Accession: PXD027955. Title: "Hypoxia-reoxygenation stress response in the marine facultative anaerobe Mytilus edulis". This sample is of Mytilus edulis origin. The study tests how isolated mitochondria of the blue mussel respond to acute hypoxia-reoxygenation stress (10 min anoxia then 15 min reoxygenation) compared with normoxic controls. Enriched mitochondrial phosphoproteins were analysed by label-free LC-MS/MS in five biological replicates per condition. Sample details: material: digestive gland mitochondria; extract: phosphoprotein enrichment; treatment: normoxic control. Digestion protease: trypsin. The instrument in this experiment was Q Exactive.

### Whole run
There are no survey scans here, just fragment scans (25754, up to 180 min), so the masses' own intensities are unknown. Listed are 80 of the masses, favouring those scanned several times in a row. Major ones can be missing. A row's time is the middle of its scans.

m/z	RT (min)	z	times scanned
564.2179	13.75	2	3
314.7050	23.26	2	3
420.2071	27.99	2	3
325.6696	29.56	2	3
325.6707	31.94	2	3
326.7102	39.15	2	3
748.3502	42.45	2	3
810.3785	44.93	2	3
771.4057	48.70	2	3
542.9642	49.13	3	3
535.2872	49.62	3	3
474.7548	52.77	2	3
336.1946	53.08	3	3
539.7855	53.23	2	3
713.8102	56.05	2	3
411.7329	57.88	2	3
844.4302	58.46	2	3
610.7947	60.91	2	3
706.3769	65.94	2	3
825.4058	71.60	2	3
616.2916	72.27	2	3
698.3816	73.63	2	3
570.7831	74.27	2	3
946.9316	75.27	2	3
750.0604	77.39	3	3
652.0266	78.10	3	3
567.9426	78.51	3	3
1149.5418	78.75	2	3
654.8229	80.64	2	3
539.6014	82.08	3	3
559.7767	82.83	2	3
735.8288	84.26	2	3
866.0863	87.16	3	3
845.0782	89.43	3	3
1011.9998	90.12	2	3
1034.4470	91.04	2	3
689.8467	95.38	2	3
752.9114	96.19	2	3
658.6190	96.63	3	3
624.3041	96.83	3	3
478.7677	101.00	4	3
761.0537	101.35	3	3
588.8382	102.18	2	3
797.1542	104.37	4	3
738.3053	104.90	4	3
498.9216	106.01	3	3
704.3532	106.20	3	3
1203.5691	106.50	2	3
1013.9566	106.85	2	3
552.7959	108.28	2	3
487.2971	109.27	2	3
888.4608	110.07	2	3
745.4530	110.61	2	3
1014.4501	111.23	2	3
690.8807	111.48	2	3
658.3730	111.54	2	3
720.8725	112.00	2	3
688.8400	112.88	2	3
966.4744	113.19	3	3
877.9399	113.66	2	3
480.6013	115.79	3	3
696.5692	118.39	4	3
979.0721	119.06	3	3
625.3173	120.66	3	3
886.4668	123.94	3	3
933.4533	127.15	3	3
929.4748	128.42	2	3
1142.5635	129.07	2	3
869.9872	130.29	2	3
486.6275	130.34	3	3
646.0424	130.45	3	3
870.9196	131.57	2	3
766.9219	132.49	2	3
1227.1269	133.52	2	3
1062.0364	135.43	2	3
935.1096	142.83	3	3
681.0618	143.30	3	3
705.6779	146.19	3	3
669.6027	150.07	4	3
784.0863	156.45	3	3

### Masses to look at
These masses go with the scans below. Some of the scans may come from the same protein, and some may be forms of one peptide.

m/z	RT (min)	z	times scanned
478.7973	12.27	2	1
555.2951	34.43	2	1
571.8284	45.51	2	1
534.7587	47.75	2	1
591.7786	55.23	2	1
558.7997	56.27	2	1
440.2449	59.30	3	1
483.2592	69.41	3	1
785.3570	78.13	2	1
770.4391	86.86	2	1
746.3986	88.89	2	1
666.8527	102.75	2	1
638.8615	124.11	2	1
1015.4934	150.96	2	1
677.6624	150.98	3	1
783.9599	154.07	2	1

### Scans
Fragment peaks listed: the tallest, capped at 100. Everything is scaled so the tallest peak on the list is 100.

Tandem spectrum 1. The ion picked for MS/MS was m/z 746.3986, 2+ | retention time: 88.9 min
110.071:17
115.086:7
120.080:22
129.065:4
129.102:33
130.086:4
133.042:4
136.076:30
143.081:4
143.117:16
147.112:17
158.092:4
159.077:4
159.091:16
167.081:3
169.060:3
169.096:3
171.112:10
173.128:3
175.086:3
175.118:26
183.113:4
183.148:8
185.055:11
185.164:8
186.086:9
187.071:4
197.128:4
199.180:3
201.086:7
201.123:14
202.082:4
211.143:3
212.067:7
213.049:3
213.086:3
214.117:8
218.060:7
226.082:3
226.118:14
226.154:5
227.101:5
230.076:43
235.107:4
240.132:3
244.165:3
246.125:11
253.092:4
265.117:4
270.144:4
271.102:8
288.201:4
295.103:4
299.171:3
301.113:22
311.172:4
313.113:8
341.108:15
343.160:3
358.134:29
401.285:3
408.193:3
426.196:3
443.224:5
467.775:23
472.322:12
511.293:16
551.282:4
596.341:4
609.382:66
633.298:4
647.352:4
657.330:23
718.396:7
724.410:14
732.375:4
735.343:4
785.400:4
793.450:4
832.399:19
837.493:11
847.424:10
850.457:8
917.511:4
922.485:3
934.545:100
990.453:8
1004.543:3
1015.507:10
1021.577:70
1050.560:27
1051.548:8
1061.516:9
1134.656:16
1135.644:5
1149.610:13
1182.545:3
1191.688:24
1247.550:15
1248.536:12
Possible peptides:
1) DNAGLSPLDHALIR - very high, 99%
From: PARP (MEDL_31155, A0A8S3S6V7)
Marked peaks: 110.07 is imm. H, 129.07 is AG internal, 143.12 is GL-CO internal, 158.09 is y1-NH3+, 171.11 is GL internal, 173.13 is LS-CO internal, 175.12 is y1+, 183.11 is LS-H2O internal, 183.15 is PL-CO internal, 186.09 is NA internal, 201.12 is LS internal, 202.08 is a2+, 211.14 is PL internal, 212.07 is b2-H2O+, 213.05 is b2-NH3+, 230.08 is b2+, 253.09 is DH internal, 288.20 is y2+, 301.11 is b3+, 341.11 is b4-NH3+, 358.13 is b4+, 401.29 is y3+, 467.78 is y8++, 472.32 is y4+, 511.29 is y9++, 596.34 is y11++, 609.38 is y5+, 647.35 is PLDHAL internal, 724.41 is y6+, 837.49 is y7+, 917.51 is y8-NH3+, 934.55 is y8+, 1004.54 is y9-NH3+, 1021.58 is y9+, 1134.66 is y10+, 1191.69 is y11+

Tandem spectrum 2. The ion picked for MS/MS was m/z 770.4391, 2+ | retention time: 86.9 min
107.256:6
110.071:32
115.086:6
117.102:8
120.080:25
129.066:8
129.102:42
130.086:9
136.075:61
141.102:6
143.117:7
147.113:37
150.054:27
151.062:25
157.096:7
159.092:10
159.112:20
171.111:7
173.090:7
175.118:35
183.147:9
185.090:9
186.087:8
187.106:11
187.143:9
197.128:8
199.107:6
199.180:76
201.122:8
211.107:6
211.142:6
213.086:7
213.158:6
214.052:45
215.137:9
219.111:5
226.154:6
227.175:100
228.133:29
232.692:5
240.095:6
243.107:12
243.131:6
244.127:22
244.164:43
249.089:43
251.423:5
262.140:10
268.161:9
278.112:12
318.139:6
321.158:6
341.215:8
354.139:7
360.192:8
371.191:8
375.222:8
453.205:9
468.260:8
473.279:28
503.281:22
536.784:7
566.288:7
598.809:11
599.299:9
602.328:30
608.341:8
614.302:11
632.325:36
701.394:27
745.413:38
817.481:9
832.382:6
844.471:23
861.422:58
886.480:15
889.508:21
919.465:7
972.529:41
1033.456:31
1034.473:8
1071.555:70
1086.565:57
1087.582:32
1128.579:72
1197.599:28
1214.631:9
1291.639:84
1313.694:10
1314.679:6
Possible peptides:
1) LLVQNGAVIEQLDK - very high, 99%
From: PARP (MEDL_31155, A0A8S3S6V7)
Marked peaks: 129.10 is y1-H2O+, 130.09 is y1-NH3+, 147.11 is y1+, 199.18 is a2+, 227.18 is b2+, 228.13 is GAV internal, 243.11 is NGA internal, 244.13 is y2-H2O+, 262.14 is y2+, 341.22 is LVQ internal, 371.19 is IEQ internal, 375.22 is y3+, 503.28 is y4+, 598.81 is y11-H2O++, 599.30 is y11-NH3++, 608.34 is b6-NH3+, 632.33 is y5+, 745.41 is y6+, 844.47 is y7+, 972.53 is y9+, 1086.57 is y10+, 1197.60 is y11-NH3+, 1214.63 is y11+, 1313.69 is y12+
Probable second peptide in the scan: TM[+15.9949]YGPLC[+57.0215]VEIANR/2 at m/z 770.37, with 175.12 is y1+, 249.09 is b2+, 473.28 is y4+, 602.33 is y5+, 701.39 is y6+, 861.42 is y7+, 1071.56 is y9+, 1128.58 is y10+, 1291.64 is y11+

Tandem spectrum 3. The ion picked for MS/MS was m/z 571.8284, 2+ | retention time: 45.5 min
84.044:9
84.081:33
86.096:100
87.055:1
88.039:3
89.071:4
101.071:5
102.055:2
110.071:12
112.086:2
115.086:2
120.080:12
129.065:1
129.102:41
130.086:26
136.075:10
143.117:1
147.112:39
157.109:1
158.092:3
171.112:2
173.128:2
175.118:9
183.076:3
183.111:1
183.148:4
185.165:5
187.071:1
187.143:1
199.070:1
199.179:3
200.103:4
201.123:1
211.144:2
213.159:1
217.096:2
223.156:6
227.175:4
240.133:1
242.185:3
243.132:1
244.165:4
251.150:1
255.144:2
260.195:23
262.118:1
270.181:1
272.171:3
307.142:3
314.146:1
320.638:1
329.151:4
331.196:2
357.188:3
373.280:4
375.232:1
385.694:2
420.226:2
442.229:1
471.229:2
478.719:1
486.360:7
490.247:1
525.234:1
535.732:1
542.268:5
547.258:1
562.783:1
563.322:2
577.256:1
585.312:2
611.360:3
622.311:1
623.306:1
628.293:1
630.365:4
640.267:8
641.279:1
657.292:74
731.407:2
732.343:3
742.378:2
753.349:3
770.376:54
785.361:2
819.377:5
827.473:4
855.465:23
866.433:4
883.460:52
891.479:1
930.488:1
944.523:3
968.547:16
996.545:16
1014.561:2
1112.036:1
Possible peptides:
1) RAENADLLLK - very high, 99%
From: PARP (MEDL_31155, A0A8S3S6V7)
Marked peaks: 84.04 is imm. E-H2O, 84.08 is imm. K-NH3, 86.10 is imm. L/I, 87.06 is imm. N, 88.04 is imm. D, 102.06 is imm. E, 112.09 is imm. R-NH3, 129.10 is y1-H2O+, 130.09 is y1-NH3+, 147.11 is y1+, 187.07 is AD internal, 199.18 is LL-CO internal, 227.18 is LL internal, 242.19 is y2-H2O+, 260.20 is y2+, 320.64 is b6-NH3++, 329.15 is b6++, 357.19 is b3+, 373.28 is y3+, 385.69 is b7++, 442.23 is b8++, 471.23 is b4+, 486.36 is y4+, 525.23 is b5-NH3+, 542.27 is b5+, 640.27 is b6-NH3+, 657.29 is b6+, 742.38 is a7+, 753.35 is b7-NH3+, 770.38 is b7+, 855.47 is a8+, 866.43 is b8-NH3+, 883.46 is b8+, 968.55 is a9+, 996.55 is b9+

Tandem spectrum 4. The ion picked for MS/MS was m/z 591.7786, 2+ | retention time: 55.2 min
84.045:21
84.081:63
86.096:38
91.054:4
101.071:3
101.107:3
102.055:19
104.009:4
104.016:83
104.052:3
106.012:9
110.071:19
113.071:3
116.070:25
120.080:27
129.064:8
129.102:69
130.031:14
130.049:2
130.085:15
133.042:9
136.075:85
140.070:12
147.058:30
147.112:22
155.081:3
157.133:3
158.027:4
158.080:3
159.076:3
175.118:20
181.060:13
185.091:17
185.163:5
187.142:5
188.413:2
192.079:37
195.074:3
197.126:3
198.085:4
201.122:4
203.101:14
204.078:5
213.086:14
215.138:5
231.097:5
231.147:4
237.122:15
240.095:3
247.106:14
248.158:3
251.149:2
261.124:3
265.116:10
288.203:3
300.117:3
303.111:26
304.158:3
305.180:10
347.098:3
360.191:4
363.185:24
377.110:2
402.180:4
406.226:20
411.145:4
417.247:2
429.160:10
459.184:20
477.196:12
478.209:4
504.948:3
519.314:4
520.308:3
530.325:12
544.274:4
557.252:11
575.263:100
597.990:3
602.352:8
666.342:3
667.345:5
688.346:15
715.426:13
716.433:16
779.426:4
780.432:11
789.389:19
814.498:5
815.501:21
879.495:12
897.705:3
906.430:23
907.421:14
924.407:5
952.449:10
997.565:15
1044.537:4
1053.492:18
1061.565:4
Possible peptides:
1) ETYTLPDSEK - very high, 99%
From: PARP (MEDL_31155, A0A8S3S6V7)
Marked peaks: 84.05 is imm. E-H2O, 84.08 is imm. K-NH3, 86.10 is imm. L/I, 101.11 is imm. K, 102.06 is a1+, 129.10 is y1-H2O+, 130.09 is y1-NH3+, 136.08 is imm. Y, 147.11 is y1+, 203.10 is a2+, 213.09 is b2-H2O+, 231.10 is b2+, 300.12 is PDS internal, 363.19 is y3+, 429.16 is PDSE internal, 477.20 is b4-H2O+, 478.21 is y4+, 557.25 is y5-H2O+, 575.26 is y5+, 688.35 is y6+, 789.39 is y7+, 907.42 is b8+, 952.45 is y8+, 1053.49 is y9+

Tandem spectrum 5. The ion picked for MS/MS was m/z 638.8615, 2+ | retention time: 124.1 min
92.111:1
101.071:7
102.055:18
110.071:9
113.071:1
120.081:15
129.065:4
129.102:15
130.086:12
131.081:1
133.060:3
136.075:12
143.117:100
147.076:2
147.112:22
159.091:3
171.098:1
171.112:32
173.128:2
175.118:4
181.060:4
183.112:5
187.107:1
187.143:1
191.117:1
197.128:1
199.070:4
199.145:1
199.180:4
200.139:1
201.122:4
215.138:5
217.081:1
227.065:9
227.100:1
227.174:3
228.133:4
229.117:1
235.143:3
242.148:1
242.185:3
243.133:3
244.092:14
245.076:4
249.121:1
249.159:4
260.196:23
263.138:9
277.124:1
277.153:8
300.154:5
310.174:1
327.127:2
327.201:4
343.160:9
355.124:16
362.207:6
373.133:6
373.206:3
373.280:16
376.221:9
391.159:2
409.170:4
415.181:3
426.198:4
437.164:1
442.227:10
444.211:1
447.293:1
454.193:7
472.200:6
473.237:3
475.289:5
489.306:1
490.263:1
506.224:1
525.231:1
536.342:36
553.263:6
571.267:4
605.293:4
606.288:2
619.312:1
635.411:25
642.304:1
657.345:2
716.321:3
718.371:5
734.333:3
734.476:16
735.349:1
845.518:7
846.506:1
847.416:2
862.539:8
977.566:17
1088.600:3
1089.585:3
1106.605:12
Possible peptides:
1) GLEDQVVYLLK - very high, 99%
From: PARP (MEDL_31155, A0A8S3S6V7)
Marked peaks: 101.07 is imm. Q, 102.06 is imm. E, 129.10 is y1-H2O+, 130.09 is y1-NH3+, 136.08 is imm. Y, 143.12 is a2+, 147.11 is y1+, 171.11 is b2+, 199.15 is VV internal, 199.18 is LL-CO internal, 200.14 is QV-CO internal, 215.14 is LE-CO internal, 217.08 is ED-CO internal, 227.07 is ED-H2O internal, 227.17 is LL internal, 228.13 is QV internal, 235.14 is VY-CO internal, 242.19 is y2-H2O+, 243.13 is LE internal, 244.09 is DQ internal, 245.08 is ED internal, 249.16 is YL-CO internal, 260.20 is y2+, 263.14 is VY internal, 277.15 is YL internal, 300.15 is b3+, 327.20 is QVV internal, 343.16 is DQV internal, 355.12 is EDQ-H2O internal, 362.21 is VVY internal, 373.13 is EDQ internal, 373.28 is y3+, 376.22 is VYL internal, 415.18 is b4+, 442.23 is DQVV internal, 472.20 is EDQV internal, 475.29 is VVYL internal, 489.31 is VYLL internal, 490.26 is QVVY internal, 525.23 is b5-H2O+, 536.34 is y4+, 635.41 is y5+, 642.30 is b6+, 734.48 is y6+, 845.52 is y7-NH3+, 862.54 is y7+, 977.57 is y8+, 1088.60 is y9-H2O+, 1089.59 is y9-NH3+, 1106.61 is y9+

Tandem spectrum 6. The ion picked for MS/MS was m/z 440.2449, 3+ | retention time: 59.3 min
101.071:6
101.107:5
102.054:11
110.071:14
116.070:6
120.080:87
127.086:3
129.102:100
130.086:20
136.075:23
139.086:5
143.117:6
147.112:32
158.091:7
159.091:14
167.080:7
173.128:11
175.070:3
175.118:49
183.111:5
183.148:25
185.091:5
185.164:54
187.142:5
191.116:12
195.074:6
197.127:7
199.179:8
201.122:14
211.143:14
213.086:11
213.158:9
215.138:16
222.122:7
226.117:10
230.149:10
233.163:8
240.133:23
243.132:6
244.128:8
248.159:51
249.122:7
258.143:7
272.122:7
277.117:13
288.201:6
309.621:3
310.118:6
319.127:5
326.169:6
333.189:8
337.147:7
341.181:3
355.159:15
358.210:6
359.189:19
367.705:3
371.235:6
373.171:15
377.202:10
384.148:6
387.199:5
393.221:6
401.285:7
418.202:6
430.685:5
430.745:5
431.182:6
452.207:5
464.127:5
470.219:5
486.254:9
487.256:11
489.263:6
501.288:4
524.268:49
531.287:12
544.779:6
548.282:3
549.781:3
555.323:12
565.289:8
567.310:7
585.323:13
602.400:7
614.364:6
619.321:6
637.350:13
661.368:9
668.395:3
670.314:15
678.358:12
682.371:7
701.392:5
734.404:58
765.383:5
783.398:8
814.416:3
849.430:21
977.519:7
Possible peptides:
1) VIEKDPLFETK - very high, 99%
From: PARP (MEDL_31155, A0A8S3S6V7)
Marked peaks: 101.11 is imm. K, 102.05 is imm. E, 116.07 is y2-NH3++, 120.08 is imm. F, 129.10 is y1-H2O+, 130.09 is y1-NH3+, 147.11 is y1+, 185.16 is a2+, 213.16 is b2+, 230.15 is y2-H2O+, 248.16 is y2+, 326.17 is DPL internal, 341.18 is KDP internal, 355.16 is EKD-H2O internal, 358.21 is PLF internal, 359.19 is y3-H2O+, 367.71 is y6++, 373.17 is EKD internal, 377.20 is y3+, 470.22 is EKDP internal, 486.25 is IEKD internal, 489.26 is y8++, 524.27 is y4+, 544.78 is y9-H2O++, 567.31 is b5-H2O+, 585.32 is b5+, 637.35 is y5+, 682.37 is b6+, 734.40 is y6+, 849.43 is y7+, 977.52 is y8+

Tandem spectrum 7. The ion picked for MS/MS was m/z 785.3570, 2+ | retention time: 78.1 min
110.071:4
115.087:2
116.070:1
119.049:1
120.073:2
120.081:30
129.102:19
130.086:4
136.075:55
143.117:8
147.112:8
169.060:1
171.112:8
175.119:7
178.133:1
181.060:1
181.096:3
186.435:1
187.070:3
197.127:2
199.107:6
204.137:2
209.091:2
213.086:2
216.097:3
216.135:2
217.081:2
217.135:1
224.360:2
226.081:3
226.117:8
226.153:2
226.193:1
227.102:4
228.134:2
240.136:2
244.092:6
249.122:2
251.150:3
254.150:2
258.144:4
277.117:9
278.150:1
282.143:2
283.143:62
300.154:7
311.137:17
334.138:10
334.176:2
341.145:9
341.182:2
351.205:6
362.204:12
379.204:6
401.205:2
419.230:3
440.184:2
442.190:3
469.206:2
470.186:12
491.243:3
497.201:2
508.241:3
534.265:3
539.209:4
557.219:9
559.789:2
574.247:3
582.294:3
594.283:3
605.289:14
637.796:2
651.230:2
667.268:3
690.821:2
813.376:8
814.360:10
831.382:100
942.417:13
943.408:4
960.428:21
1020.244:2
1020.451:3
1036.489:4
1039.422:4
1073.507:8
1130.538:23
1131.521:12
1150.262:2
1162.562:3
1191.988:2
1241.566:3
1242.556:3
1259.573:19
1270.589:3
Possible peptides:
1) YFEGLEPENESQK - very high, 99%
From: PARP (MEDL_31155, A0A8S3S6V7)
Marked peaks: 120.08 is imm. F, 129.10 is y1-H2O+, 130.09 is y1-NH3+, 136.08 is imm. Y, 143.12 is GL-CO internal, 147.11 is y1+, 169.06 is EG-H2O internal, 171.11 is GL internal, 187.07 is EG internal, 199.11 is EP-CO internal, 209.09 is EP-H2O internal, 216.10 is SQ internal, 217.08 is ES internal, 226.08 is EN-H2O internal, 227.10 is EP internal, 244.09 is EN internal, 249.12 is FE-CO internal, 258.14 is y2-NH3+, 277.12 is FE internal, 282.14 is EGL-H2O internal, 283.14 is a2+, 300.15 is EGL internal, 311.14 is b2+, 334.14 is FEG internal, 341.15 is PEN internal, 362.20 is y3+, 440.18 is b3+, 469.21 is a4+, 470.19 is EPEN internal, 491.24 is y4+, 497.20 is b4+, 557.22 is PENES internal, 605.29 is y5+, 813.38 is y7-H2O+, 814.36 is y7-NH3+, 831.38 is y7+, 942.42 is y8-H2O+, 943.41 is y8-NH3+, 960.43 is y8+, 1073.51 is y9+, 1130.54 is y10+, 1241.57 is y11-H2O+, 1242.56 is y11-NH3+, 1259.57 is y11+

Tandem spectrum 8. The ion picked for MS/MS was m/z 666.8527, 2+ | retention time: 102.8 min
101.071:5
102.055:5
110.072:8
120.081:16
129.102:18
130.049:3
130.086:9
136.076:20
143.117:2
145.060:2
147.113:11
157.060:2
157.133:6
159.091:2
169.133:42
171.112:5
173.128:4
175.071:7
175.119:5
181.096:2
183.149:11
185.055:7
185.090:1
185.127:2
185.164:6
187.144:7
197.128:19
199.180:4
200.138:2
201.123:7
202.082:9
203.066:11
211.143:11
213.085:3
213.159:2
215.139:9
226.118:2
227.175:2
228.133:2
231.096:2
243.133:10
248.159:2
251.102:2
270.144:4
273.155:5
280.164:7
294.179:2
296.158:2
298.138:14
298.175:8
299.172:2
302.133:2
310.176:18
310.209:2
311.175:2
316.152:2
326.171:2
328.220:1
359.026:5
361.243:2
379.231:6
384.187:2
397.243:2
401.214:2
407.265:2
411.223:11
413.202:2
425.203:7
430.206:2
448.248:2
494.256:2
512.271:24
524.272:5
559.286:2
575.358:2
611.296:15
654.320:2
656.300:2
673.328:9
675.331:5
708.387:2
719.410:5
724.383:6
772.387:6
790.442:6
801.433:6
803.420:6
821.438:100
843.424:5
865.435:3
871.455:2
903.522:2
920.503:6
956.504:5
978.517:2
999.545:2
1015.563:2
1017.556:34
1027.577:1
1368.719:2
Possible peptides:
1) DSLPVPLSVDYK - very high, 99%
From: PARP (MEDL_31155, A0A8S3S6V7)
Marked peaks: 129.10 is y1-H2O+, 130.09 is y1-NH3+, 136.08 is imm. Y, 147.11 is y1+, 169.13 is PV-CO internal, 173.13 is SL-CO internal, 175.07 is a2+, 183.15 is LP-CO internal, 185.06 is b2-H2O+, 197.13 is PV internal, 201.12 is SL internal, 203.07 is b2+, 211.14 is LP internal, 280.16 is SLP-H2O internal, 294.18 is PVP internal, 298.14 is b3-H2O+, 298.18 is SLP internal, 302.13 is SVD internal, 310.18 is y2+, 310.21 is LPV internal, 316.15 is b3+, 397.24 is SLPV internal, 407.27 is LPVP internal, 411.22 is y7++, 413.20 is b4+, 425.20 is y3+, 494.26 is b5-H2O+, 512.27 is b5+, 524.27 is y4+, 611.30 is y5+, 675.33 is PLSVDY internal, 724.38 is y6+, 803.42 is y7-H2O+, 821.44 is y7+, 920.50 is y8+, 999.55 is y9-H2O+, 1017.56 is y9+

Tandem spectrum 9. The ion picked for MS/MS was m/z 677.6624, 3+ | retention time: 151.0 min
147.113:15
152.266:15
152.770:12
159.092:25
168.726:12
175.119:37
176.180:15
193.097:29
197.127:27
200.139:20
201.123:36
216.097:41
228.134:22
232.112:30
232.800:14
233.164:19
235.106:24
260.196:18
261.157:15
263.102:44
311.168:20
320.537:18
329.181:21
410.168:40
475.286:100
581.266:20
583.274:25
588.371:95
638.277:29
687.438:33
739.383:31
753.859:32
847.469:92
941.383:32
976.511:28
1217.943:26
Possible peptides:
1) FDFLDSTDIEC[+57.0215]VLTNIK isolated at M+1 - very high, 99%
From: PARP (MEDL_31155, A0A8S3S6V7)
Marked peaks: 147.11 is y1+, 200.14 is NI-CO internal, 216.10 is TN internal, 228.13 is NI internal, 233.16 is FL-CO internal, 235.11 is a2+, 260.20 is y2+, 261.16 is FL internal, 263.10 is b2+, 311.17 is LTN-H2O internal, 329.18 is LTN internal, 410.17 is b3+, 475.29 is y4+, 588.37 is y5+, 638.28 is b5+, 687.44 is y6+, 847.47 is y7+, 941.38 is b8+, 976.51 is y8+

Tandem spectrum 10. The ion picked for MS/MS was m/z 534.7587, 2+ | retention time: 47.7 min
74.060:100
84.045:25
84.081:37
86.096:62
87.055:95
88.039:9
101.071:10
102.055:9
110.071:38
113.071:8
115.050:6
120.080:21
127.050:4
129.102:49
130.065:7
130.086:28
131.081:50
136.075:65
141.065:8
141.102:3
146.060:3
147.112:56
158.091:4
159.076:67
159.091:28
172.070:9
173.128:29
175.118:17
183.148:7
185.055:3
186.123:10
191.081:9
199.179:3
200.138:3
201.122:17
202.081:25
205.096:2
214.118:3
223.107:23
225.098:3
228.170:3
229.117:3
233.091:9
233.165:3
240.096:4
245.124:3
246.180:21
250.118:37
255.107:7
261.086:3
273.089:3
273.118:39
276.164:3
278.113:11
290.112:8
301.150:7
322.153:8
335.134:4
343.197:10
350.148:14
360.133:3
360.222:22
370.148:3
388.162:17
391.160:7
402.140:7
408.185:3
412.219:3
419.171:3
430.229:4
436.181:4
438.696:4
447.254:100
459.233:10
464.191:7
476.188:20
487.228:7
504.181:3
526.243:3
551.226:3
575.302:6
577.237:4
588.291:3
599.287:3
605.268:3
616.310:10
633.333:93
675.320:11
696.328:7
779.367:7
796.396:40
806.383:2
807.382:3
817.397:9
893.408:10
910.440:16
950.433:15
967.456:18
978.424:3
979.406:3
Possible peptides:
1) TGNYWSNVK - very high, 99%
From: PARP (MEDL_31155, A0A8S3S6V7)
Marked peaks: 74.06 is a1+, 84.08 is imm. K-NH3, 87.06 is imm. N, 129.10 is y1-H2O+, 130.09 is y1-NH3+, 131.08 is a2+, 136.08 is imm. Y, 141.07 is b2-H2O+, 147.11 is y1+, 159.08 is b2+, 159.09 is imm. W, 172.07 is GN internal, 186.12 is NV-CO internal, 202.08 is SN internal, 214.12 is NV internal, 228.17 is y2-H2O+, 245.12 is a3+, 246.18 is y2+, 250.12 is NY-CO internal, 255.11 is b3-H2O+, 273.12 is b3+, 278.11 is NY internal, 301.15 is SNV internal, 322.15 is YW-CO internal, 335.13 is GNY internal, 343.20 is y3-NH3+, 350.15 is YW internal, 360.22 is y3+, 370.15 is WSN-H2O internal, 388.16 is WSN internal, 408.19 is a4+, 430.23 is y4-NH3+, 436.18 is b4+, 447.25 is y4+, 464.19 is NYW internal, 487.23 is WSNV internal, 526.24 is precursor-NH3++, 551.23 is NYWS internal, 616.31 is y5-NH3+, 633.33 is y5+, 779.37 is y6-NH3+, 796.40 is y6+, 893.41 is y7-NH3+, 910.44 is y7+, 950.43 is y8-NH3+, 967.46 is y8+

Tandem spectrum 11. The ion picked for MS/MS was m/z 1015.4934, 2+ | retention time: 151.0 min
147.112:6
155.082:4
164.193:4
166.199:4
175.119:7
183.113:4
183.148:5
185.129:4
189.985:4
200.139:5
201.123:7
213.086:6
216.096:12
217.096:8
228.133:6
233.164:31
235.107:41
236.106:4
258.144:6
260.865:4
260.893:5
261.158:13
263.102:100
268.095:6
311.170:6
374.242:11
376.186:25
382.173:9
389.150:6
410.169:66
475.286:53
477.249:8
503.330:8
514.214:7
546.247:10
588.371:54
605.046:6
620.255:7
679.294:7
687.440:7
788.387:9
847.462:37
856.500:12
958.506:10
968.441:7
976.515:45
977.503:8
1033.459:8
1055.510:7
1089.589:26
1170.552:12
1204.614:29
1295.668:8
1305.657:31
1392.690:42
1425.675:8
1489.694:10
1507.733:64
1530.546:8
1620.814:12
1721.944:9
Possible peptides:
1) FDFLDSTDIEC[+57.0215]VLTNIK - very high, 99%
From: PARP (MEDL_31155, A0A8S3S6V7)
Marked peaks: 147.11 is y1+, 200.14 is NI-CO internal, 216.10 is TN internal, 228.13 is NI internal, 233.16 is FL-CO internal, 235.11 is a2+, 261.16 is FL internal, 263.10 is b2+, 374.24 is y3+, 376.19 is DFL internal, 382.17 is a3+, 389.15 is EC[+57.0215]V internal, 410.17 is b3+, 475.29 is y4+, 588.37 is y5+, 687.44 is y6+, 847.46 is y7+, 958.51 is y8-H2O+, 976.52 is y8+, 1089.59 is y9+, 1204.61 is y10+, 1305.66 is y11+, 1392.69 is y12+, 1489.69 is y13-H2O+, 1507.73 is y13+, 1620.81 is y14+

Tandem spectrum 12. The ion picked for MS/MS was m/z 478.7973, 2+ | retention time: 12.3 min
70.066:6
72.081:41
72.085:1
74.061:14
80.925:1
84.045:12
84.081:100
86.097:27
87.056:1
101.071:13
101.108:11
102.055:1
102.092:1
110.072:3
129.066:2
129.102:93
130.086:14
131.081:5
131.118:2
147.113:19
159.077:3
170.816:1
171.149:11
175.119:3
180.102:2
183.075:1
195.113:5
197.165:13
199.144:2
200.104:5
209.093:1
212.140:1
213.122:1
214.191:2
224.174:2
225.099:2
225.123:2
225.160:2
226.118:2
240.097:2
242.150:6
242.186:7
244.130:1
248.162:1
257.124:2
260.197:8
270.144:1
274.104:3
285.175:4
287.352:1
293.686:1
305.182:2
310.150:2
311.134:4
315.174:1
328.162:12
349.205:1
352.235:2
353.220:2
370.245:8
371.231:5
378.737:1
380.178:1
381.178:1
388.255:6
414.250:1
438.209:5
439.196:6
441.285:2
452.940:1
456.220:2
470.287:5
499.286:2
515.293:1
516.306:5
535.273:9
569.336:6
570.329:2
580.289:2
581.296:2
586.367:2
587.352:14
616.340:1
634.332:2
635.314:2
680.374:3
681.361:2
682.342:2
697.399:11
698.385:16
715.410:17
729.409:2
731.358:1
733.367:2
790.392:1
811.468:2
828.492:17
Possible peptides:
1) KLQAQQIK - very high, 99%
From: Reverse transcriptase domain-containing protein (MEDL_55360, A0A8S3UHI3)
Marked peaks: 84.05 is imm. Q-NH3, 84.08 is imm. K-NH3, 86.10 is imm. L/I, 101.07 is imm. Q, 101.11 is a1+, 129.10 is y1-H2O+, 130.09 is y1-NH3+, 147.11 is y1+, 212.14 is b4-H2O++, 214.19 is a2+, 224.17 is b2-H2O+, 225.16 is b2-NH3+, 242.19 is b2+, 260.20 is y2+, 285.18 is b5++, 328.16 is QAQ internal, 349.21 is b6++, 352.24 is b3-H2O+, 353.22 is b3-NH3+, 370.25 is b3+, 371.23 is y3-NH3+, 388.26 is y3+, 441.29 is b4+, 456.22 is QAQQ internal, 470.29 is precursor-NH3++, 499.29 is y4-NH3+, 569.34 is b5+, 570.33 is y5-NH3+, 587.35 is y5+, 680.37 is b6-NH3+, 697.40 is b6+, 698.39 is y6-NH3+, 715.41 is y6+, 811.47 is y7-NH3+, 828.49 is y7+

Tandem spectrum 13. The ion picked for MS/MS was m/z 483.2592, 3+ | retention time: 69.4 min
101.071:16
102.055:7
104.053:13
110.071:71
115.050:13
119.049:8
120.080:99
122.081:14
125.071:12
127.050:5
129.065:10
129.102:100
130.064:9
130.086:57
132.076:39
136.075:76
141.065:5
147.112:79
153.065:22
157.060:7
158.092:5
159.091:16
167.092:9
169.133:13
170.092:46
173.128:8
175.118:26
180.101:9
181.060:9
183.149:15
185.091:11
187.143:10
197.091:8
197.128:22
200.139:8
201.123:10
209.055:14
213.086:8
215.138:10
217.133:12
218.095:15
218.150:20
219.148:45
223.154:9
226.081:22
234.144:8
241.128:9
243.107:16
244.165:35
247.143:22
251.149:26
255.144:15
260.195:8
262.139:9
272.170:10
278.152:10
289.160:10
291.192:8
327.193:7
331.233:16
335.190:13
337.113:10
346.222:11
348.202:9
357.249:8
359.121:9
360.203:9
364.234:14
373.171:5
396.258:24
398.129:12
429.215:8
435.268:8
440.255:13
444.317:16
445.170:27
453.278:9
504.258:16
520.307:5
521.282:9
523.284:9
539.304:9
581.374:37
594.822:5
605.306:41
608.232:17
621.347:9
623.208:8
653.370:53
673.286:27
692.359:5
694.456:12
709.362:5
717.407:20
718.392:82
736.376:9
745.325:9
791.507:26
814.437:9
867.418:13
Possible peptides:
1) NQQGDNPLHLLAK - very high, 99%
From: PARP (MEDL_31155, A0A8S3S6V7)
Marked peaks: 101.07 is imm. Q, 110.07 is imm. H, 129.10 is y1-H2O+, 130.09 is y1-NH3+, 147.11 is y1+, 200.14 is y2-H2O+, 201.12 is y2-NH3+, 218.15 is y2+, 226.08 is b2-NH3+, 243.11 is b2+, 291.19 is y5++, 331.23 is y3+, 348.20 is PLH internal, 364.23 is LHL internal, 396.26 is y7++, 435.27 is HLLA internal, 444.32 is y4+, 453.28 is y8++, 539.30 is y10++, 581.37 is y5+, 594.82 is y11-NH3++, 694.46 is y6+, 791.51 is y7+

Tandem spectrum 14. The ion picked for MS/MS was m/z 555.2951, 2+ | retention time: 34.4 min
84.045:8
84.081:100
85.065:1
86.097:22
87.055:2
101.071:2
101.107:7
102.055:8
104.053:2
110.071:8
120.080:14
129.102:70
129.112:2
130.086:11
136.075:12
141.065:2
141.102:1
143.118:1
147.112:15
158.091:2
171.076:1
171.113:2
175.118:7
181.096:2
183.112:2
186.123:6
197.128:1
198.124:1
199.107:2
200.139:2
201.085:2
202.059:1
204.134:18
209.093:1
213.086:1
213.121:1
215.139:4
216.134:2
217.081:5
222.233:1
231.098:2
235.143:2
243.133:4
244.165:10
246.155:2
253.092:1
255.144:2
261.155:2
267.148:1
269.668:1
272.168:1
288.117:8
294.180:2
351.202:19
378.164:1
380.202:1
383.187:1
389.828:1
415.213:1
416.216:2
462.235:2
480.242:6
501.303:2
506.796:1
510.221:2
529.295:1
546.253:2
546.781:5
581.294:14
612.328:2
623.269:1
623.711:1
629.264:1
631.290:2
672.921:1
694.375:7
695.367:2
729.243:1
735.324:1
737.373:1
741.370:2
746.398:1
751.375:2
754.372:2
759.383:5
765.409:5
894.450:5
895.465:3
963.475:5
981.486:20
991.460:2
Possible peptides:
1) KSEAITEFGK - very high, 99%
From: PARP (MEDL_31155, A0A8S3S6V7)
Marked peaks: 84.05 is imm. E-H2O, 84.08 is imm. K-NH3, 86.10 is imm. L/I, 101.11 is a1+, 102.06 is imm. E, 120.08 is imm. F, 129.10 is y1-H2O+, 130.09 is y1-NH3+, 147.11 is y1+, 186.12 is y2-H2O+, 198.12 is b2-H2O+, 199.11 is b2-NH3+, 204.13 is y2+, 216.13 is b2+, 288.12 is SEA internal, 351.20 is y3+, 378.16 is TEF internal, 380.20 is b7++, 416.22 is b4+, 462.24 is y4-H2O+, 480.24 is y4+, 501.30 is a5+, 529.30 is b5+, 546.78 is precursor-NH3++, 581.29 is y5+, 612.33 is b6-H2O+, 694.38 is y6+, 741.37 is b7-H2O+, 759.38 is b7+, 765.41 is y7+, 894.45 is y8+, 963.48 is b9+, 981.49 is y9+

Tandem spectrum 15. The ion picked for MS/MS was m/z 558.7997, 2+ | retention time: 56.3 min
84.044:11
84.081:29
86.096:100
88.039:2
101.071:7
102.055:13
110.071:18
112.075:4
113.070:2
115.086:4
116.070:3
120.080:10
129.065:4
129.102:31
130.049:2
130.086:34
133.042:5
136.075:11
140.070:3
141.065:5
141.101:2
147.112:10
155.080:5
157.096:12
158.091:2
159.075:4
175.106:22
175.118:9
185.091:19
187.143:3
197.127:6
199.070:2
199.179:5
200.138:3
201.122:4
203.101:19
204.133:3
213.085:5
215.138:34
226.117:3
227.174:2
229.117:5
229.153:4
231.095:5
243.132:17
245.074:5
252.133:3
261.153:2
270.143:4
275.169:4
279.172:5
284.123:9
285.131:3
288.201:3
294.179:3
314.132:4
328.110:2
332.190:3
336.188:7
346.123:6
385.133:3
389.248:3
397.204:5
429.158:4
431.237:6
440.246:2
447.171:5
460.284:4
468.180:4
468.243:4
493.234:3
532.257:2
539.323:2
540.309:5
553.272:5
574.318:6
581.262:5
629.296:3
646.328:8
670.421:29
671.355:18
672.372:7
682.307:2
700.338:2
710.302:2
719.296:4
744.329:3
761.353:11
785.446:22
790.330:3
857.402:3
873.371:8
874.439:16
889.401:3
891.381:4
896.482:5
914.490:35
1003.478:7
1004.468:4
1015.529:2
Possible peptides:
1) TTEDLPATIR - very high, 99%
From: PARP (MEDL_31155, A0A8S3S6V7)
Marked peaks: 84.04 is imm. E-H2O, 86.10 is imm. L/I, 88.04 is imm. D, 102.06 is imm. E, 158.09 is y1-NH3+, 175.11 is a2+, 175.12 is y1+, 185.09 is b2-H2O+, 203.10 is b2+, 252.13 is PAT-H2O internal, 270.14 is PAT internal, 279.17 is y5++, 288.20 is y2+, 314.13 is b3-H2O+, 328.11 is TED-H2O internal, 346.12 is TED internal, 389.25 is y3+, 397.20 is DLPA internal, 429.16 is b4-H2O+, 447.17 is b4+, 460.28 is y4+, 539.32 is y5-H2O+, 540.31 is y5-NH3+, 670.42 is y6+, 785.45 is y7+, 896.48 is y8-H2O+, 914.49 is y8+, 1015.53 is y9+

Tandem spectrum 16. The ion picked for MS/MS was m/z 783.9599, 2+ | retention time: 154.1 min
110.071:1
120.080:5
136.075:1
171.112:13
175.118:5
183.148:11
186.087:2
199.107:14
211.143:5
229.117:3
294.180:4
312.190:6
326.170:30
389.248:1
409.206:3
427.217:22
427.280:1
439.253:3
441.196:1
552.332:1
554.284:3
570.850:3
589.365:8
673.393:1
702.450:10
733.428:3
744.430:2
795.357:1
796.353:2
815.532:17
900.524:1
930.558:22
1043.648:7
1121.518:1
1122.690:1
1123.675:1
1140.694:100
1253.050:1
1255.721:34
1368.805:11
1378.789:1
Possible peptides:
1) TPIDPIDLLSLLTR - very high, 99%
From: PARP (MEDL_31155, A0A8S3S6V7)
Marked peaks: 171.11 is a2+, 175.12 is y1+, 183.15 is PI-CO internal, 199.11 is b2+, 211.14 is PI internal, 229.12 is ID internal, 294.18 is b3-H2O+, 312.19 is b3+, 326.17 is PID internal, 389.25 is y3+, 409.21 is b4-H2O+, 427.22 is b4+, 439.25 is IDPI internal, 441.20 is DPID internal, 570.85 is y10++, 589.37 is y5+, 702.45 is y6+, 733.43 is y13++, 815.53 is y7+, 930.56 is y8+, 1043.65 is y9+, 1122.69 is y10-H2O+, 1123.68 is y10-NH3+, 1140.69 is y10+, 1255.72 is y11+, 1368.81 is y12+

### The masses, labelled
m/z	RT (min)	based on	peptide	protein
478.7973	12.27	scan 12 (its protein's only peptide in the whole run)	KLQAQQIK	Reverse transcriptase domain-containing protein (A0A8S3UHI3) (rests on one peptide)
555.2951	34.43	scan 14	KSEAITEFGK	PARP (A0A8S3S6V7)
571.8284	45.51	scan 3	RAENADLLLK	PARP (A0A8S3S6V7)
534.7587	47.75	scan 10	TGNYWSNVK	PARP (A0A8S3S6V7)
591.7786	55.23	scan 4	ETYTLPDSEK	PARP (A0A8S3S6V7)
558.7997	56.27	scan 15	TTEDLPATIR	PARP (A0A8S3S6V7)
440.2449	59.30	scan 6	VIEKDPLFETK	PARP (A0A8S3S6V7)
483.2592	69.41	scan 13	NQQGDNPLHLLAK	PARP (A0A8S3S6V7)
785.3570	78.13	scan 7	YFEGLEPENESQK	PARP (A0A8S3S6V7)
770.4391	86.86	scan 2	LLVQNGAVIEQLDK	PARP (A0A8S3S6V7)
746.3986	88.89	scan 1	DNAGLSPLDHALIR	PARP (A0A8S3S6V7)
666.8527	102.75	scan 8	DSLPVPLSVDYK	PARP (A0A8S3S6V7)
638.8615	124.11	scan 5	GLEDQVVYLLK	PARP (A0A8S3S6V7)
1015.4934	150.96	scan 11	FDFLDSTDIEC[+57.0215]VLTNIK	PARP (A0A8S3S6V7)
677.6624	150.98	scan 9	FDFLDSTDIEC[+57.0215]VLTNIK isolated at M+1	PARP (A0A8S3S6V7)
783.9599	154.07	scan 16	TPIDPIDLLSLLTR	PARP (A0A8S3S6V7)

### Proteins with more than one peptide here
- Scans 1, 2, 3, 4, 5, 6, 7, 8, 9, 10, 11, 13, 14, 15 and 16: 14 peptides of PARP (MEDL_31155, A0A8S3S6V7). These scans cover residues 131-147, 154-163, 297-307, 497-506, 702-711, 794-807, 925-935, 1032-1044, 1177-1189, 1405-1418, 1964-1977, 2009-2020, 2123-2132 and 2138-2146 of its 2264 residues.